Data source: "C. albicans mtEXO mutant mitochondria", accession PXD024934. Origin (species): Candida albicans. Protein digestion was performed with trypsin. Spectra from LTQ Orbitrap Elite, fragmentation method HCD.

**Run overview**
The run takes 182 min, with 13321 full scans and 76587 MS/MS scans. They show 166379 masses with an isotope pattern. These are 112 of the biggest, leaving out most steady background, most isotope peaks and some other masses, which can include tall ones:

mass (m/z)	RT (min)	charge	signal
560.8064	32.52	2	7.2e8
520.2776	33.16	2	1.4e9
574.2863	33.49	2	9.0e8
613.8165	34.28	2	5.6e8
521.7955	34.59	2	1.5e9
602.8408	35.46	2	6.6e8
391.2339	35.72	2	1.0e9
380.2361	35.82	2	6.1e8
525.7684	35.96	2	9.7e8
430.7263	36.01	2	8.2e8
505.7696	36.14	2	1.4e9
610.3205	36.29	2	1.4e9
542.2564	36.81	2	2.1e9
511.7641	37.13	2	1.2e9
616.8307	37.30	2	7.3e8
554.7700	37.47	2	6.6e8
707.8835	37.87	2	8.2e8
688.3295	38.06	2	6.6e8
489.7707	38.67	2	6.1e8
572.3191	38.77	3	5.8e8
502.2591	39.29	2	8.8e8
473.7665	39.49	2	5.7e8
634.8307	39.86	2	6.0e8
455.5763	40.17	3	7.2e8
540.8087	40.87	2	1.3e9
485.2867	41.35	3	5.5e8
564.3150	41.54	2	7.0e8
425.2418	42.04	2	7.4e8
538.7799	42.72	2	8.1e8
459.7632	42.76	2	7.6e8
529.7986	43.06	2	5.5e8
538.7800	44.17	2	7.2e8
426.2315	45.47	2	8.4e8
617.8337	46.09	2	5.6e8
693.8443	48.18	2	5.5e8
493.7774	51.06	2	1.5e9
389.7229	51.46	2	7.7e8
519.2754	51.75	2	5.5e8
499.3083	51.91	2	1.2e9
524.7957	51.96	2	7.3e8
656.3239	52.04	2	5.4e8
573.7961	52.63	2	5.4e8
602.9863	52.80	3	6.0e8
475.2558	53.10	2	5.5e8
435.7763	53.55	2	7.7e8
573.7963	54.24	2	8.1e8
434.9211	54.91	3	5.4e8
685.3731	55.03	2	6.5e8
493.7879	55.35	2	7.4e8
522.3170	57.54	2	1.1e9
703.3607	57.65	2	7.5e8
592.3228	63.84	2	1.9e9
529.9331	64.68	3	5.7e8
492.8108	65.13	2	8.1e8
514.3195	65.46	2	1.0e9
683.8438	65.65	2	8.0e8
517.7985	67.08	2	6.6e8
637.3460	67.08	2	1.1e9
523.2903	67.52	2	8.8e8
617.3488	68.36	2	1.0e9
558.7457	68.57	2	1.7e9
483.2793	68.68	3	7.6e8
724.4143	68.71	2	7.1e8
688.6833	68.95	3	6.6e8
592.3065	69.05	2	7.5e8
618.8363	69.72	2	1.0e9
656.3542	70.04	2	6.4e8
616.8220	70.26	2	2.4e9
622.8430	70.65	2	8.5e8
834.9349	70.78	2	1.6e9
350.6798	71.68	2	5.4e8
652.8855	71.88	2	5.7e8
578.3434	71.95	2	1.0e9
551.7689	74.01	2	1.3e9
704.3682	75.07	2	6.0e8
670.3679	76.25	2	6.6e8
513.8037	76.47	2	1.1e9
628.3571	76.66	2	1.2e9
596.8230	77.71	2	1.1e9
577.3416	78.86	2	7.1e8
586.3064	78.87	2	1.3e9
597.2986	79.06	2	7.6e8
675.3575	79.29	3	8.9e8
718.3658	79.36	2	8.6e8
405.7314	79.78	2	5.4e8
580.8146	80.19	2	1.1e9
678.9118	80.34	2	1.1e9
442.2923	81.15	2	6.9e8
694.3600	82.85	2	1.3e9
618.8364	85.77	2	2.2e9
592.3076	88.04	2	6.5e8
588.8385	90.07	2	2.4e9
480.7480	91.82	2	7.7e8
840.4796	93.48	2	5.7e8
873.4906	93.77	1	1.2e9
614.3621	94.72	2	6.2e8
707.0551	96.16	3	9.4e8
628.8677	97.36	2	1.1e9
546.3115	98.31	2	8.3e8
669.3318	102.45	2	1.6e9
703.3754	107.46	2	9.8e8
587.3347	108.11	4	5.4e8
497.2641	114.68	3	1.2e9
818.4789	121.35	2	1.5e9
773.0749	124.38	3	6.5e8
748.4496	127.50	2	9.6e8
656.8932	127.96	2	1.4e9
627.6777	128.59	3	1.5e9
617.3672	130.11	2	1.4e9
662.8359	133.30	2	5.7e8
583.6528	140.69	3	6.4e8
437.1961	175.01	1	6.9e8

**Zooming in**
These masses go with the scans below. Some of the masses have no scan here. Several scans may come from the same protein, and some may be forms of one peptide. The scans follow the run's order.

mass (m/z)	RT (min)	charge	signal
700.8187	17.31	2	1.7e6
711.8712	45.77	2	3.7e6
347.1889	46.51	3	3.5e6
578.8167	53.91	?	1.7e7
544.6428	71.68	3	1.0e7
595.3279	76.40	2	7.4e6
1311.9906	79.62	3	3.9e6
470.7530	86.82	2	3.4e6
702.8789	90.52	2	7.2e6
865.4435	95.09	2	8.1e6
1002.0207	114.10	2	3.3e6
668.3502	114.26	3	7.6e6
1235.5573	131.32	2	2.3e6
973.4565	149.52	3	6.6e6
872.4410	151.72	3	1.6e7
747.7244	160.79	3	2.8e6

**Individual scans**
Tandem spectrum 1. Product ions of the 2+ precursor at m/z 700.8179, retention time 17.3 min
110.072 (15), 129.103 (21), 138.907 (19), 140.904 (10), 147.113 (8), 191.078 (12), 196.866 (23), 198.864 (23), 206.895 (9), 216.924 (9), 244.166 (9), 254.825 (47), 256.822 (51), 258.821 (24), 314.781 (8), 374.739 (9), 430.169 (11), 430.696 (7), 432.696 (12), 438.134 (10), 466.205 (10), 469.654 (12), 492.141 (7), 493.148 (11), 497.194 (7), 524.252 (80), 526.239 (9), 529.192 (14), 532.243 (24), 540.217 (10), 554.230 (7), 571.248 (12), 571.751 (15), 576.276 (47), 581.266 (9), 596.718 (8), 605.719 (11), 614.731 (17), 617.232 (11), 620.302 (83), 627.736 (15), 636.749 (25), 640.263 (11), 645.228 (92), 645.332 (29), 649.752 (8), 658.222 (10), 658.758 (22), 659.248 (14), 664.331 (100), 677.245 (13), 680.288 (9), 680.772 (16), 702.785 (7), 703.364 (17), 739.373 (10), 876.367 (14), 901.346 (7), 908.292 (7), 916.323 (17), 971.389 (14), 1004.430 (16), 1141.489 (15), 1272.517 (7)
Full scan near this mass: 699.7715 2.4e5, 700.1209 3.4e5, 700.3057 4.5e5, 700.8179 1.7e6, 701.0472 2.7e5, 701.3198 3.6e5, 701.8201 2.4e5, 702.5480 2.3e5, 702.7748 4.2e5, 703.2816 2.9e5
Match: no confident match

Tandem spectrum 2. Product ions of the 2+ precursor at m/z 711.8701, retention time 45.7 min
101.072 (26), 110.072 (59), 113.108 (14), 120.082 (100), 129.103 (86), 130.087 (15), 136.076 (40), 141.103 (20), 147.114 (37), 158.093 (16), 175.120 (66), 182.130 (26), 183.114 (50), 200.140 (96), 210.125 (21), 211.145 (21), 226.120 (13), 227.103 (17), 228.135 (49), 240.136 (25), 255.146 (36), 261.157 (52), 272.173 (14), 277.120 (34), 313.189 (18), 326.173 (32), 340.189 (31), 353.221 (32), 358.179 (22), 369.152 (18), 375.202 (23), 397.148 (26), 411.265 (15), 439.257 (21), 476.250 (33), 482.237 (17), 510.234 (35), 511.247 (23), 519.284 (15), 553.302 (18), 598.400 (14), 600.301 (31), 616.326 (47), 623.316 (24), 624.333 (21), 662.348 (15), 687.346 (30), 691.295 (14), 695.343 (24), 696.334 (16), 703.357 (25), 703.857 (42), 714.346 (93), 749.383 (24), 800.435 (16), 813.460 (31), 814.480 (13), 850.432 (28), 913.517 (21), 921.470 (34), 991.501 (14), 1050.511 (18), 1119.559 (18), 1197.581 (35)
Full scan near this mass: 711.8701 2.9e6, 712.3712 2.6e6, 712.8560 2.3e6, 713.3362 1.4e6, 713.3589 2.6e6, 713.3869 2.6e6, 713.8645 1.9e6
Match: SGDHLLIAGPNGSGK
P(correct): 0.90
Lower-ranked matches: n/a
Protein: ATP-binding cassette long-chain fatty acid transporter (PXA2, A0A1D8PFB0)
Peak annotations: 110.072 [immonium H] | 129.103 [y1-H2O] | 130.087 [y1-NH3] | 147.114 [y1] | 369.152 [a4] | 397.148 [b4] | 482.237 [a5] | 510.234 [b5] | 623.316 [b6] | 687.346 [y8] | 703.357 [prec-NH3++] | 703.857 [prec-NH3++ 13C] | 800.435 [y9] | 913.517 [y10]

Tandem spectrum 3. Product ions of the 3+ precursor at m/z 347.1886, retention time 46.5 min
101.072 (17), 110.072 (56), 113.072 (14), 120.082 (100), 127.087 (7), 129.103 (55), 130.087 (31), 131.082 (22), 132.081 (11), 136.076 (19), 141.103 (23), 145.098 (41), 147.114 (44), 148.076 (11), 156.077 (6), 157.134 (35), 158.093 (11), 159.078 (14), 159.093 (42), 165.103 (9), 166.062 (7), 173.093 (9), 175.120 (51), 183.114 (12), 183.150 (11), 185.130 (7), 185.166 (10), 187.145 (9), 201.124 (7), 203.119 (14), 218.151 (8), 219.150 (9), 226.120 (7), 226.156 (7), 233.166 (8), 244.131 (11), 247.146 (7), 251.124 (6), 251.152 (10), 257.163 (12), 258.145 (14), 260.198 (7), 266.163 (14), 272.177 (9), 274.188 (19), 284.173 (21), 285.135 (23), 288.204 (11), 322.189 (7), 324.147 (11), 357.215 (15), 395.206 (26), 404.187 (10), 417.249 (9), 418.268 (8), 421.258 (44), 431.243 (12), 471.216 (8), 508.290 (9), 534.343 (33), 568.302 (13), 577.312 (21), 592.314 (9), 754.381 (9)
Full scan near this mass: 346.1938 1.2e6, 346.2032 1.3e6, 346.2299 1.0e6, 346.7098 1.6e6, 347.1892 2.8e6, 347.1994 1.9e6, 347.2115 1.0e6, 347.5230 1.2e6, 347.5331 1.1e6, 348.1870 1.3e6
Match: TALWHFHK
P(correct): 0.99
Lower-ranked matches: n/a
Protein: ATP-binding cassette long-chain fatty acid transporter (PXA2, A0A1D8PFB0)
Peak annotations: 110.072 [immonium H] | 120.082 [immonium F] | 129.103 [y1-H2O] | 130.087 [y1-NH3] | 145.098 [a2] | 147.114 [y1] | 159.093 [immonium W] | 173.093 [b2] | 266.163 [y2-H2O] | 284.173 [y2] | 431.243 [y3] | 471.216 [int WHF] | 568.302 [y4] | 754.381 [y5]

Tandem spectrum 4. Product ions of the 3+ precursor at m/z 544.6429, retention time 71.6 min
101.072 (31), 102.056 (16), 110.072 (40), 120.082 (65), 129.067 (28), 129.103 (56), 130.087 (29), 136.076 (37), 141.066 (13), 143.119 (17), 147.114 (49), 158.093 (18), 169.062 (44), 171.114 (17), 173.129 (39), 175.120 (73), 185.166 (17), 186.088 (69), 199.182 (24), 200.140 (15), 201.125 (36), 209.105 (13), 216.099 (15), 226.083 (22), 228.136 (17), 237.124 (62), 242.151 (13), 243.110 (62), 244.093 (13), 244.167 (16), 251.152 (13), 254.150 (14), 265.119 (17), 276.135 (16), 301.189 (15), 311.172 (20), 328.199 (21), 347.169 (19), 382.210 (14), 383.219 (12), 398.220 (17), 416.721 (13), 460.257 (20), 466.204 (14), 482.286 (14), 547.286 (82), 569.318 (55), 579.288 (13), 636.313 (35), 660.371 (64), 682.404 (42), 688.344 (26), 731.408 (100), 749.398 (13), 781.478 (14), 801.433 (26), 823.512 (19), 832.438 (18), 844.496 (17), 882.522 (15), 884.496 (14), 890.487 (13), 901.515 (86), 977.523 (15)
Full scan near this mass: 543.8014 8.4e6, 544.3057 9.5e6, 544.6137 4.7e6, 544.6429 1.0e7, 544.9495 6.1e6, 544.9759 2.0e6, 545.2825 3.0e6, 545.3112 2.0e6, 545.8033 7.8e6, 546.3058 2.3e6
Match: HAQELGITVLSVAHR selected as M+1
P(correct): 0.99
Lower-ranked matches: n/a
Protein: ATP-binding cassette long-chain fatty acid transporter (PXA2, A0A1D8PFB0)
Peak annotations: 101.072 [immonium Q] | 102.056 [immonium E] | 110.072 [immonium H] | 158.093 [y1-NH3] | 175.120 [y1] | 209.105 [b2] | 383.219 [y3] | 416.721 [b8-H2O++] | 466.204 [b4] | 482.286 [y4] | 569.318 [y5] | 579.288 [b5] | 636.313 [b6] | 660.371 [b13++] | 682.404 [y6] | 749.398 [b7] | 781.478 [y7] | 832.438 [b8-H2O] | 882.522 [y8]

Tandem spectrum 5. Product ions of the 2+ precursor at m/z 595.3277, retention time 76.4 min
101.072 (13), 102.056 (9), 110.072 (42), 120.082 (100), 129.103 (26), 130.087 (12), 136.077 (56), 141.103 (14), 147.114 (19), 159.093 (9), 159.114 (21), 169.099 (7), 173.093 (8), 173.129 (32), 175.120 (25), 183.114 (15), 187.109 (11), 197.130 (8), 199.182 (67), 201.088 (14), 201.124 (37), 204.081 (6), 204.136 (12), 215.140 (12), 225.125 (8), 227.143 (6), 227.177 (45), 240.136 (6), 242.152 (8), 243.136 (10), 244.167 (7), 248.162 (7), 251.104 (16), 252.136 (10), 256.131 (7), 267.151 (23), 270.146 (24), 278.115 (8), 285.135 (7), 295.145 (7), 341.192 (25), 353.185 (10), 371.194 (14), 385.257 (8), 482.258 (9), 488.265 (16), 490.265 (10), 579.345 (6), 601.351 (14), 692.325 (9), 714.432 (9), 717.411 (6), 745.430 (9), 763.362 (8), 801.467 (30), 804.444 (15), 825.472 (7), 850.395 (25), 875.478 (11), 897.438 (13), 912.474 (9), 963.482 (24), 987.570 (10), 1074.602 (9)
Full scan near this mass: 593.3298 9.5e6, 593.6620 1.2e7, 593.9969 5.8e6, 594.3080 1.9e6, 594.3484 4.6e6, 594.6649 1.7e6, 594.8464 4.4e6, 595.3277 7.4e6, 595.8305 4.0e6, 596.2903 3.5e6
Match: LLLSASDSLDR
P(correct): 0.99
Lower-ranked matches: n/a
Protein: ATP-binding cassette long-chain fatty acid transporter (PXA2, A0A1D8PFB0)
Peak annotations: 175.120 [y1] | 199.182 [a2] | 227.177 [b2] | 490.265 [y4] | 692.325 [y6] | 763.362 [y7] | 850.395 [y8] | 963.482 [y9]

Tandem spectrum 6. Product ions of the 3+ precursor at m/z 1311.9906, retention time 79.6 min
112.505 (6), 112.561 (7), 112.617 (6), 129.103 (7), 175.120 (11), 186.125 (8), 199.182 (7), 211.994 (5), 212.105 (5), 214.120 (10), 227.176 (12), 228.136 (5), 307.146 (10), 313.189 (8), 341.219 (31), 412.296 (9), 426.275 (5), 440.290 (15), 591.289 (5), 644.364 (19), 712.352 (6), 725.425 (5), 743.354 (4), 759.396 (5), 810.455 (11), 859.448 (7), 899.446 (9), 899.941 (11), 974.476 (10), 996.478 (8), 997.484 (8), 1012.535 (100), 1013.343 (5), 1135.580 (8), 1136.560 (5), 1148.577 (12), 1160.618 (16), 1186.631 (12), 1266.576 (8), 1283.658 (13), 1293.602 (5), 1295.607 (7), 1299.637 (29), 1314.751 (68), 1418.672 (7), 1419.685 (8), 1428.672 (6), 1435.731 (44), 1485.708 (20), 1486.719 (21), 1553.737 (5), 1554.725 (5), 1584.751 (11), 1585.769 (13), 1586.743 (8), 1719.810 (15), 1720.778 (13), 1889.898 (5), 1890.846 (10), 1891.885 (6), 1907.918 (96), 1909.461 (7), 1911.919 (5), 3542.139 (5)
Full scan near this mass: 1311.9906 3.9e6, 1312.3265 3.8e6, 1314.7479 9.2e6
Match: not identified

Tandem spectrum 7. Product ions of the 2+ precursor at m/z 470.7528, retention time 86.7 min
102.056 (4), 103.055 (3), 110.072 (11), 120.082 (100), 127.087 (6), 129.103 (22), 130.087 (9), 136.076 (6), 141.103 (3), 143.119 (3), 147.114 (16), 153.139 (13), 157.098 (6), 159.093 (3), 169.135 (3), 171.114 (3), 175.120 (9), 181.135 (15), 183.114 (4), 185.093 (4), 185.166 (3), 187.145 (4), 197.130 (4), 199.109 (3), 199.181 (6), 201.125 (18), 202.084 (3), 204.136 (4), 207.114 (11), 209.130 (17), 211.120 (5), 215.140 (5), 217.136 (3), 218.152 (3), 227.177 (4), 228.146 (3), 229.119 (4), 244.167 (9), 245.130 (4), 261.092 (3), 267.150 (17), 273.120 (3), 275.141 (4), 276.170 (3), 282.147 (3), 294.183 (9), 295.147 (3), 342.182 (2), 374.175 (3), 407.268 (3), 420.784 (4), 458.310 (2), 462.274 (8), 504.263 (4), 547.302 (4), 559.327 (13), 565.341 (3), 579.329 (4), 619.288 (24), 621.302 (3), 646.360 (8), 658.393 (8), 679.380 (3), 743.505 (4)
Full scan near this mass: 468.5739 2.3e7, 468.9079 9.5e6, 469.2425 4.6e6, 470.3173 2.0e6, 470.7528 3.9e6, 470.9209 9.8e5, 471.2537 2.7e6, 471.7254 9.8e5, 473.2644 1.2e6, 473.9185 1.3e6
Match: FFSPPFAK
P(correct): 0.99
Lower-ranked matches: n/a
Protein: ATP-binding cassette long-chain fatty acid transporter (PXA2, A0A1D8PFB0)
Peak annotations: 120.082 [immonium F] | 129.103 [y1-H2O] | 130.087 [y1-NH3] | 147.114 [y1] | 201.125 [y2-NH3] | 218.152 [y2] | 267.150 [a2] | 282.147 [int SPP] | 295.147 [b2] | 342.182 [int PPF] | 462.274 [y4] | 559.327 [y5] | 646.360 [y6]
Probable second peptide in the scan: ARFEDINSALFK, charge 3, m/z 470.92; its peaks: 228.146 [b2] | 294.183 [y2] | 407.268 [y3] | 504.263 [b4] | 565.341 [y5] | 619.288 [b5] | 679.380 [y6]

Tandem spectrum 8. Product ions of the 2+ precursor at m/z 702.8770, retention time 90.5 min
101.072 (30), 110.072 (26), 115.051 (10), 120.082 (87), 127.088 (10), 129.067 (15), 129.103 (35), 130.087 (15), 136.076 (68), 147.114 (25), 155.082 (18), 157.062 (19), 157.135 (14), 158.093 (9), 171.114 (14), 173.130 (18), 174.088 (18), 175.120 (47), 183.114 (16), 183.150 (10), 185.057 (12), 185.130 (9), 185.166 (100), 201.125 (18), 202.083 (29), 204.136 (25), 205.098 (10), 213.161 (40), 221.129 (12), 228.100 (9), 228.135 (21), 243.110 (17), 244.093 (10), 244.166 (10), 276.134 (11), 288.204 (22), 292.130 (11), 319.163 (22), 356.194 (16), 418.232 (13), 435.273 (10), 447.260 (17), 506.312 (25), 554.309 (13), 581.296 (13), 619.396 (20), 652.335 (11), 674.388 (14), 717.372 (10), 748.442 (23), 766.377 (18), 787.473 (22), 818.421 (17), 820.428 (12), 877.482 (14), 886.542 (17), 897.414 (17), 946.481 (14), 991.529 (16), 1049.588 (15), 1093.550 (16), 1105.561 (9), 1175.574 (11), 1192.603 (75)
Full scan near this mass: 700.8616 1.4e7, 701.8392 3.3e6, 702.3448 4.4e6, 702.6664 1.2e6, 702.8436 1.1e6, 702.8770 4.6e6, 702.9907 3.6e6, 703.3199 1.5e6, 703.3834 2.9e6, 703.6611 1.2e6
Match: IVSNNEEIAFLR
P(correct): 0.90
Lower-ranked matches: n/a
Protein: ATP-binding cassette long-chain fatty acid transporter (PXA2, A0A1D8PFB0)
Peak annotations: 120.082 [immonium F] | 158.093 [y1-NH3] | 175.120 [y1] | 185.166 [a2] | 213.161 [b2] | 288.204 [y2] | 435.273 [y3] | 506.312 [y4] | 619.396 [y5] | 748.442 [y6] | 877.482 [y7] | 991.529 [y8] | 1105.561 [y9] | 1175.574 [y10-NH3] | 1192.603 [y10]

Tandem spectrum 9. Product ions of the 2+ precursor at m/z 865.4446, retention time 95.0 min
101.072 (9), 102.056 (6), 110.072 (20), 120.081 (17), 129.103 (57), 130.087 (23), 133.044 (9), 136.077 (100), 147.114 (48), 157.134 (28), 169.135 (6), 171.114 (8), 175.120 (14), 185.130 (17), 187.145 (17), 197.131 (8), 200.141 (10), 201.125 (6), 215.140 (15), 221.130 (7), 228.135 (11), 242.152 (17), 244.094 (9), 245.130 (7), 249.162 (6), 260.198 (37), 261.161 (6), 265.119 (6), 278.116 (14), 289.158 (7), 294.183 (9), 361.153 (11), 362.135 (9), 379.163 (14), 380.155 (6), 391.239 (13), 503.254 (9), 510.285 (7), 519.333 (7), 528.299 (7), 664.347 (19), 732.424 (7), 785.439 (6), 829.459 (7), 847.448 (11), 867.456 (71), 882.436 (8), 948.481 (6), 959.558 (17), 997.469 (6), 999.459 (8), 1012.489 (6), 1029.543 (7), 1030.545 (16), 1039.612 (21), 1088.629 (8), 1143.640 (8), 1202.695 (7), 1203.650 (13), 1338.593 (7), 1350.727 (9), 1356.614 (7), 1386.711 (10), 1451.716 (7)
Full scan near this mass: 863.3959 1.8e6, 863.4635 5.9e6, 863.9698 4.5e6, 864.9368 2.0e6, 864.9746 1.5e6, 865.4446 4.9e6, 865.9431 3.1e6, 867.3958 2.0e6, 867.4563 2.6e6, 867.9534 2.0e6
Match: GGYTFDKLDEETILK selected as M+1
P(correct): 0.99
Lower-ranked matches: n/a
Protein: ATP-binding cassette long-chain fatty acid transporter (PXA2, A0A1D8PFB0)
Peak annotations: 102.056 [immonium E] | 120.081 [immonium F] | 129.103 [y1-H2O] | 130.087 [y1-NH3] | 136.077 [immonium Y] | 147.114 [y1] | 260.198 [y2] | 278.116 [b3] | 361.153 [b4-H2O] | 379.163 [b4] | 732.424 [y6] | 847.448 [y7] | 882.436 [b8] | 997.469 [b9] | 1088.629 [y9] | 1203.650 [y10] | 1338.593 [b12-H2O] | 1350.727 [y11] | 1356.614 [b12]

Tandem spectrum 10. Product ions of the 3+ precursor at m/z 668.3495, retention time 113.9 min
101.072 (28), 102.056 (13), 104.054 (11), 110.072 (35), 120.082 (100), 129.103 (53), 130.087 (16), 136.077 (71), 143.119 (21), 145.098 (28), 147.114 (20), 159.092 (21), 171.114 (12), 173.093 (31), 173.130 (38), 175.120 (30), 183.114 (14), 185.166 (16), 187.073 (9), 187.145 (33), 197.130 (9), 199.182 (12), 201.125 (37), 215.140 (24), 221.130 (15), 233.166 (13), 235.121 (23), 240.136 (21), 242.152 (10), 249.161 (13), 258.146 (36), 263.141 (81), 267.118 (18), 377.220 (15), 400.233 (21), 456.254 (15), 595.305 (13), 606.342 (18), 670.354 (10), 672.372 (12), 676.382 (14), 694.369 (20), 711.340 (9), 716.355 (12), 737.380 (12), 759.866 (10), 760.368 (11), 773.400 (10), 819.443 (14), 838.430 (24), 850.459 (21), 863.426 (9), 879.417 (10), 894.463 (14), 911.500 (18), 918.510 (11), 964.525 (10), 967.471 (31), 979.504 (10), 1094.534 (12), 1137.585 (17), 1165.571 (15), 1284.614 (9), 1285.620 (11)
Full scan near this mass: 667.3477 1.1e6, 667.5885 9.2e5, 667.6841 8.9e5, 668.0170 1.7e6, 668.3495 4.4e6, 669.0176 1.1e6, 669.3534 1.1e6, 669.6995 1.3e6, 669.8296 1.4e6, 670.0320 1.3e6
Match: GVITIPHTDNMFYLPQR selected as M+1
P(correct): 0.70
Lower-ranked matches: n/a
Protein: ATP-binding cassette long-chain fatty acid transporter (PXA2, A0A1D8PFB0), if the peptide is right
Peak annotations: 101.072 [immonium Q] | 104.054 [immonium M] | 110.072 [immonium H] | 120.082 [immonium F] | 129.103 [a2] | 136.077 [immonium Y] | 175.120 [y1] | 400.233 [y3] | 676.382 [y5] | 711.340 [y11++] | 759.866 [y12++] | 760.368 [y12++ 13C] | 1284.614 [y10] | 1285.620 [y10 13C]

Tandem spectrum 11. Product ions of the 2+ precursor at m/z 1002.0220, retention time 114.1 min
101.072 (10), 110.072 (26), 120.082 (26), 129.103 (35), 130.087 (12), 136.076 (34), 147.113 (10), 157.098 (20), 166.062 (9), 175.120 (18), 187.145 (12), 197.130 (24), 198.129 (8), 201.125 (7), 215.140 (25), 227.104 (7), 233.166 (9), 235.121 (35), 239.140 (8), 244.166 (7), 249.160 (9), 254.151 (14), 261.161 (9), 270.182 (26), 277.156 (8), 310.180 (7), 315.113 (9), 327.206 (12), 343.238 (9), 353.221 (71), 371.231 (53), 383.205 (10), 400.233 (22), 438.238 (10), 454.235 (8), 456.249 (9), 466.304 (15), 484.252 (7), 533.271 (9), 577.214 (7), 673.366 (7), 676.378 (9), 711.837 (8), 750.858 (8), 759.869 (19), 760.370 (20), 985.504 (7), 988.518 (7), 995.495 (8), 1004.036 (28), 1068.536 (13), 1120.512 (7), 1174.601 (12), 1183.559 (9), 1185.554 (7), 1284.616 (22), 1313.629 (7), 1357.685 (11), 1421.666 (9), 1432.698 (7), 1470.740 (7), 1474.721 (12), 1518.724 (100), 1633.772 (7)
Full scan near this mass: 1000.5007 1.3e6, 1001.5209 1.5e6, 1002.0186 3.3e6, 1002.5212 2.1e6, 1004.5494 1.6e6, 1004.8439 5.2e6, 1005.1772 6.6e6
Match: GVITIPHTDNMFYLPQR selected as M+1
P(correct): 0.99
Lower-ranked matches: n/a
Protein: ATP-binding cassette long-chain fatty acid transporter (PXA2, A0A1D8PFB0)
Peak annotations: 101.072 [immonium Q] | 110.072 [immonium H] | 120.082 [immonium F] | 129.103 [a2] | 136.076 [immonium Y] | 157.098 [b2] | 175.120 [y1] | 187.145 [int IT-CO] | 197.130 [int IT-H2O] | 215.140 [int IT] | 235.121 [int PH] | 249.160 [int YL-CO] | 270.182 [b3] | 277.156 [int YL] | 343.238 [a4] | 353.221 [b4-H2O] | 371.231 [b4] | 383.205 [y3-NH3] | 400.233 [y3] | 466.304 [b5-H2O] | 676.378 [y5] | 750.858 [y12-H2O++] | 759.869 [y12++] | 760.370 [y12++ 13C] | 1068.536 [y8] | 1183.559 [y9] | 1284.616 [y10] | 1421.666 [y11] | 1518.724 [y12]

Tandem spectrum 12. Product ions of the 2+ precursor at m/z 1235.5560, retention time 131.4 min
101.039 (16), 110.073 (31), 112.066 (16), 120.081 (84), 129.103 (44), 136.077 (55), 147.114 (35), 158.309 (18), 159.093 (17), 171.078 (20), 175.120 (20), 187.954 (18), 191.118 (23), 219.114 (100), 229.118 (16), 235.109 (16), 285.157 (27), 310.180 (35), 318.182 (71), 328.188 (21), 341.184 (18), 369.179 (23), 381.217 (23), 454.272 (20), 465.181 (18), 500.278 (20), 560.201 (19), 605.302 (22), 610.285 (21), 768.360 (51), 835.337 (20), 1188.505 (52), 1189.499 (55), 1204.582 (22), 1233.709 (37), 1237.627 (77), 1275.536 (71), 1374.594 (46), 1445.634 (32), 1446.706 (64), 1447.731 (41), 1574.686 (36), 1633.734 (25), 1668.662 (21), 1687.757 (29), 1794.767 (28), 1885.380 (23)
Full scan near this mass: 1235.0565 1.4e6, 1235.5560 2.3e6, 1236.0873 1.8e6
Match: FAVLDEC(cam)TSAVSPDMEQFMYK selected as M+2
P(correct): 0.90
Lower-ranked matches: n/a
Protein: ATP-binding cassette long-chain fatty acid transporter (PXA2, A0A1D8PFB0)
Peak annotations: 120.081 [immonium F] | 129.103 [y1-H2O] | 136.077 [immonium Y] | 147.114 [y1] | 191.118 [a2] | 219.114 [b2] | 310.180 [y2] | 318.182 [b3] | 328.188 [int VLD] | 1188.505 [y9] | 1189.499 [y9 13C] | 1275.536 [y10] | 1374.594 [y11] | 1445.634 [y12] | 1633.734 [y14]

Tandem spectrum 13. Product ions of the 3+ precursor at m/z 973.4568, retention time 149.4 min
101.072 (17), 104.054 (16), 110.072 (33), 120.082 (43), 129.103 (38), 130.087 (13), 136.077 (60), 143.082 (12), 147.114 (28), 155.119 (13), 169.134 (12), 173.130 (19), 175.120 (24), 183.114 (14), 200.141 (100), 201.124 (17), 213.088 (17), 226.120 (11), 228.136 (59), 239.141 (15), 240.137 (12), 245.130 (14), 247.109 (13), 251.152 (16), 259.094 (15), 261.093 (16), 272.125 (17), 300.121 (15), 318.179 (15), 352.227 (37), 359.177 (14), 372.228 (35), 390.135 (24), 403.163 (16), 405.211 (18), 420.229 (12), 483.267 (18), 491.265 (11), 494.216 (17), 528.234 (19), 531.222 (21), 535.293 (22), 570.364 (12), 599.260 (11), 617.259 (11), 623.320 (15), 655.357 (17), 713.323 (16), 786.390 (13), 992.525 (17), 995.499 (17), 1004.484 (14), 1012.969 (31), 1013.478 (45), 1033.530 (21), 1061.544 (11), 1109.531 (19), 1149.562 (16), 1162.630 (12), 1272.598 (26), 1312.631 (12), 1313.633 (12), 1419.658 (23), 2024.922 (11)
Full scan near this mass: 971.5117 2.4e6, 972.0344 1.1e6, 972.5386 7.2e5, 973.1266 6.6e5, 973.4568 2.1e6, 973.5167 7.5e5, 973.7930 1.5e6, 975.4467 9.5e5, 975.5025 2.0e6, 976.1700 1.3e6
Match: NIMEEYLPDSLDANYYSLMHLSGNK selected as M+1
P(correct): 0.90
Lower-ranked matches: n/a
Protein: ATP-binding cassette long-chain fatty acid transporter (PXA2, A0A1D8PFB0)
Peak annotations: 104.054 [immonium M] | 110.072 [immonium H] | 129.103 [y1-H2O] | 130.087 [y1-NH3] | 136.077 [immonium Y] | 147.114 [y1] | 200.141 [a2] | 228.136 [b2] | 300.121 [int PDS] | 318.179 [y3] | 359.177 [b3] | 390.135 [int MEE] | 405.211 [y4] | 528.234 [int PDSLD] | 599.260 [b5-H2O] | 617.259 [b5] | 655.357 [y6] | 786.390 [y7] | 1012.969 [y18++] | 1013.478 [y18++ 13C] | 1149.562 [y10] | 1312.631 [y11] | 1313.633 [y11 13C] | 2024.922 [y18]

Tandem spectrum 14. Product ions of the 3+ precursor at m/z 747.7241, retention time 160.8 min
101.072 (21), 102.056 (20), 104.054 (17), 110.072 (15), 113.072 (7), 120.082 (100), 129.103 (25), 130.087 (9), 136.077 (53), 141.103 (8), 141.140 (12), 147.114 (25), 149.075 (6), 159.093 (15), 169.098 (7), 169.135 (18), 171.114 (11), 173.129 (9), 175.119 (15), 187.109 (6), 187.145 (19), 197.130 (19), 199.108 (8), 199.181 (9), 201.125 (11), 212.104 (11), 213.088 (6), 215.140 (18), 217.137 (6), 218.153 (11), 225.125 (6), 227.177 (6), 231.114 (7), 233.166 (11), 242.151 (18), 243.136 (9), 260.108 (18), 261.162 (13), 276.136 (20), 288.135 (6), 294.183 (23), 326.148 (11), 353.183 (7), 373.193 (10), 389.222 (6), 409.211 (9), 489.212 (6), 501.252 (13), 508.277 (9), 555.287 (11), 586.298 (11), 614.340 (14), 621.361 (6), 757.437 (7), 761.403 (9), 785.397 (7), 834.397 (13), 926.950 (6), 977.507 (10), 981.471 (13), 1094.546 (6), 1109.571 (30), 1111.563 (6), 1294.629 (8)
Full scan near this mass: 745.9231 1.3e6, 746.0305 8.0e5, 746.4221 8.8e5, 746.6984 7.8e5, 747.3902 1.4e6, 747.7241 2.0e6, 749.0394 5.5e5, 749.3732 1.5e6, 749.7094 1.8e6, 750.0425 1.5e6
Match: no reliable match

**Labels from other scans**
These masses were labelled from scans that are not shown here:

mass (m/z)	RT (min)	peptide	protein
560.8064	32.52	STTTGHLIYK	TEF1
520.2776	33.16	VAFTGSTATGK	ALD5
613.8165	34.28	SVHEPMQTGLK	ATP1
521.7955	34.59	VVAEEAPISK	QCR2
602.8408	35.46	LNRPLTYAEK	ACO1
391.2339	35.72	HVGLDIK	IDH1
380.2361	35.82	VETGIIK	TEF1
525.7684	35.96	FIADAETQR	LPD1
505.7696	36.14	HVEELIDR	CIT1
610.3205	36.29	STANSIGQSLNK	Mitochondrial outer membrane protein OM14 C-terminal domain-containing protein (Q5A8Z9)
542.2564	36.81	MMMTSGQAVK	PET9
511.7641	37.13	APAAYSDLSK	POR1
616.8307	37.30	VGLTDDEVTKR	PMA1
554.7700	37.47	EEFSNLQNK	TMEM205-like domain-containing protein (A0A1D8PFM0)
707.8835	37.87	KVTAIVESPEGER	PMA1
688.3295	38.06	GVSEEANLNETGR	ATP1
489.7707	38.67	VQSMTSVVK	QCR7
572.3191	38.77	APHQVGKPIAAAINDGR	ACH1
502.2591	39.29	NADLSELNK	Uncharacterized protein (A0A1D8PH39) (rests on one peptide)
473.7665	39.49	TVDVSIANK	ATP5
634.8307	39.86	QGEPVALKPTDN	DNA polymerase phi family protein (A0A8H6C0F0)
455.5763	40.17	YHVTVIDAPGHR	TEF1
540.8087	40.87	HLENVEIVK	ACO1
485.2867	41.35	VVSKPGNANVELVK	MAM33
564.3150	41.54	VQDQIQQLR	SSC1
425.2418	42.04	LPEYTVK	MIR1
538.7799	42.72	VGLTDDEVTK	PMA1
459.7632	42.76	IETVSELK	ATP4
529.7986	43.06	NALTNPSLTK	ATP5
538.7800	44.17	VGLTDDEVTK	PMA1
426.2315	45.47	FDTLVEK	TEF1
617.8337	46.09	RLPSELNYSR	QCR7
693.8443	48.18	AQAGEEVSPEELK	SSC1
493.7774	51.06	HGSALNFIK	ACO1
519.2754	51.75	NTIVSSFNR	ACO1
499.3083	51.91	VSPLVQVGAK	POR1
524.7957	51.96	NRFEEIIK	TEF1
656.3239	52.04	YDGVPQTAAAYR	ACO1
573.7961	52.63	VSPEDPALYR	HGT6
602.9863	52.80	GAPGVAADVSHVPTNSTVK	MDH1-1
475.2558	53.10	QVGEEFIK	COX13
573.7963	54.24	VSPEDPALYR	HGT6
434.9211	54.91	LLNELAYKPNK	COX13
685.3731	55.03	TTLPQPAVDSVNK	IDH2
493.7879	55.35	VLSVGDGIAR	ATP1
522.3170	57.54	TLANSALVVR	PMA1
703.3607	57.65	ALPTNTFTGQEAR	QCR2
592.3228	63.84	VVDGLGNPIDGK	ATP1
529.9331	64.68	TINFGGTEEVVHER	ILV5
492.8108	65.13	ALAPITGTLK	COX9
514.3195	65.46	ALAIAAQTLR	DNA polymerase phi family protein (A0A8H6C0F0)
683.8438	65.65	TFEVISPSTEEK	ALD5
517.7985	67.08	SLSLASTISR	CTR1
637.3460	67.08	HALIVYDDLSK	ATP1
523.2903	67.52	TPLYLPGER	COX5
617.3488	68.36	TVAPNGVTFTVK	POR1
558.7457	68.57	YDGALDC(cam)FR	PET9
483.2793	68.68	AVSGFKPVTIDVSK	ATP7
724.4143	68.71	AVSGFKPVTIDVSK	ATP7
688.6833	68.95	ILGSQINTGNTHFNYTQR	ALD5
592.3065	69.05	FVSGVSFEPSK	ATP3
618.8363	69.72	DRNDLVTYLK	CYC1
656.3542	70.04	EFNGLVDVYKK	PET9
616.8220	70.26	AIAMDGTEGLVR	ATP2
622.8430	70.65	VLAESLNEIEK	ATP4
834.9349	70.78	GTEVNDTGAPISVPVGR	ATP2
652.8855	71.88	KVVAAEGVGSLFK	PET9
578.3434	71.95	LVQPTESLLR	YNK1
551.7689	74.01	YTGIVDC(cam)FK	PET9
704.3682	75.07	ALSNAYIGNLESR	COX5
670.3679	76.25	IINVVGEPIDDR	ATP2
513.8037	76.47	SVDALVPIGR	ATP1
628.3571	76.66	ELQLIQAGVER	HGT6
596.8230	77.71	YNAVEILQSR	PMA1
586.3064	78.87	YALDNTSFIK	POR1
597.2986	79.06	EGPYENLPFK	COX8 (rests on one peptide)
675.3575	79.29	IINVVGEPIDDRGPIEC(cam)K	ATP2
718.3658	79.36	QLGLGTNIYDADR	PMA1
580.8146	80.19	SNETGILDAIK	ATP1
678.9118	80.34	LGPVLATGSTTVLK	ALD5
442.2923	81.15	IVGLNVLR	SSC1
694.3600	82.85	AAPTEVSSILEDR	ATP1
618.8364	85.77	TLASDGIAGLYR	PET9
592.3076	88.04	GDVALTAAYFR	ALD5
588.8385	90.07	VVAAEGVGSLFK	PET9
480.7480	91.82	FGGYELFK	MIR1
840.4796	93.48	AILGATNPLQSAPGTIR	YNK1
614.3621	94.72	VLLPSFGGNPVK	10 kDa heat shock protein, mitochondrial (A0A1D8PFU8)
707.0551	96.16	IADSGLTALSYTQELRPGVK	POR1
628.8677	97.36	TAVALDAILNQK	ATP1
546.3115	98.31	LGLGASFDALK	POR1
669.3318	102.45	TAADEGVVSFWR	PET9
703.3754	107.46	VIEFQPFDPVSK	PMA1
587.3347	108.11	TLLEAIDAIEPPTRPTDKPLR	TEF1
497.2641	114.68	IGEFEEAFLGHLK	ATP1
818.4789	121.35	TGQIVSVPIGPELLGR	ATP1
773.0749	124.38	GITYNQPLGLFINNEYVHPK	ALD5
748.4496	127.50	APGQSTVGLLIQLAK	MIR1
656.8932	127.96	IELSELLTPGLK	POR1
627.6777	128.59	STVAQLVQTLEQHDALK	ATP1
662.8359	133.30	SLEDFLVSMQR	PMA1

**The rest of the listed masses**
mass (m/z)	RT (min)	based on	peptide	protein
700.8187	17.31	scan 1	unknown	-
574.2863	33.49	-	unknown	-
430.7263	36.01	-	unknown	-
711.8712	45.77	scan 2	SGDHLLIAGPNGSGK	PXA2
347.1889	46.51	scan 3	TALWHFHK	PXA2
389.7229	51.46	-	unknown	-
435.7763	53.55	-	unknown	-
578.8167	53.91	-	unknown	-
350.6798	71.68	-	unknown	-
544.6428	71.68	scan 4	HAQELGITVLSVAHR selected as M+1	PXA2
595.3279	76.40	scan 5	LLLSASDSLDR	PXA2
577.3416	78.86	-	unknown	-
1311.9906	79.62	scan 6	unknown	-
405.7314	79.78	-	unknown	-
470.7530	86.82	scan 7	FFSPPFAK	PXA2
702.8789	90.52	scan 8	IVSNNEEIAFLR	PXA2
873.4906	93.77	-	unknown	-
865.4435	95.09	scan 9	GGYTFDKLDEETILK selected as M+1	PXA2
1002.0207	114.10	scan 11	GVITIPHTDNMFYLPQR selected as M+1	PXA2
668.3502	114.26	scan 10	GVITIPHTDNMFYLPQR selected as M+1 (uncertain)	PXA2, if the peptide is right
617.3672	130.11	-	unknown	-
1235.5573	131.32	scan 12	FAVLDEC(cam)TSAVSPDMEQFMYK selected as M+2	PXA2
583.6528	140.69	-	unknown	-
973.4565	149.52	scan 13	NIMEEYLPDSLDANYYSLMHLSGNK selected as M+1	PXA2
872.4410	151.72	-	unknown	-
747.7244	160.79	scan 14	unknown	-
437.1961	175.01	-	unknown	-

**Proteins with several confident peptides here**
- Scans 2, 3, 4, 5, 7, 8, 9, 11, 12 and 13: 10 peptides of ATP-binding cassette long-chain fatty acid transporter (PXA2, A0A1D8PFB0). These scans cover residues 174-198, 265-272, 291-302, 380-390, 461-475, 491-507, 581-624 and 633-647 of its 667 residues. Scan 10 may belong here too.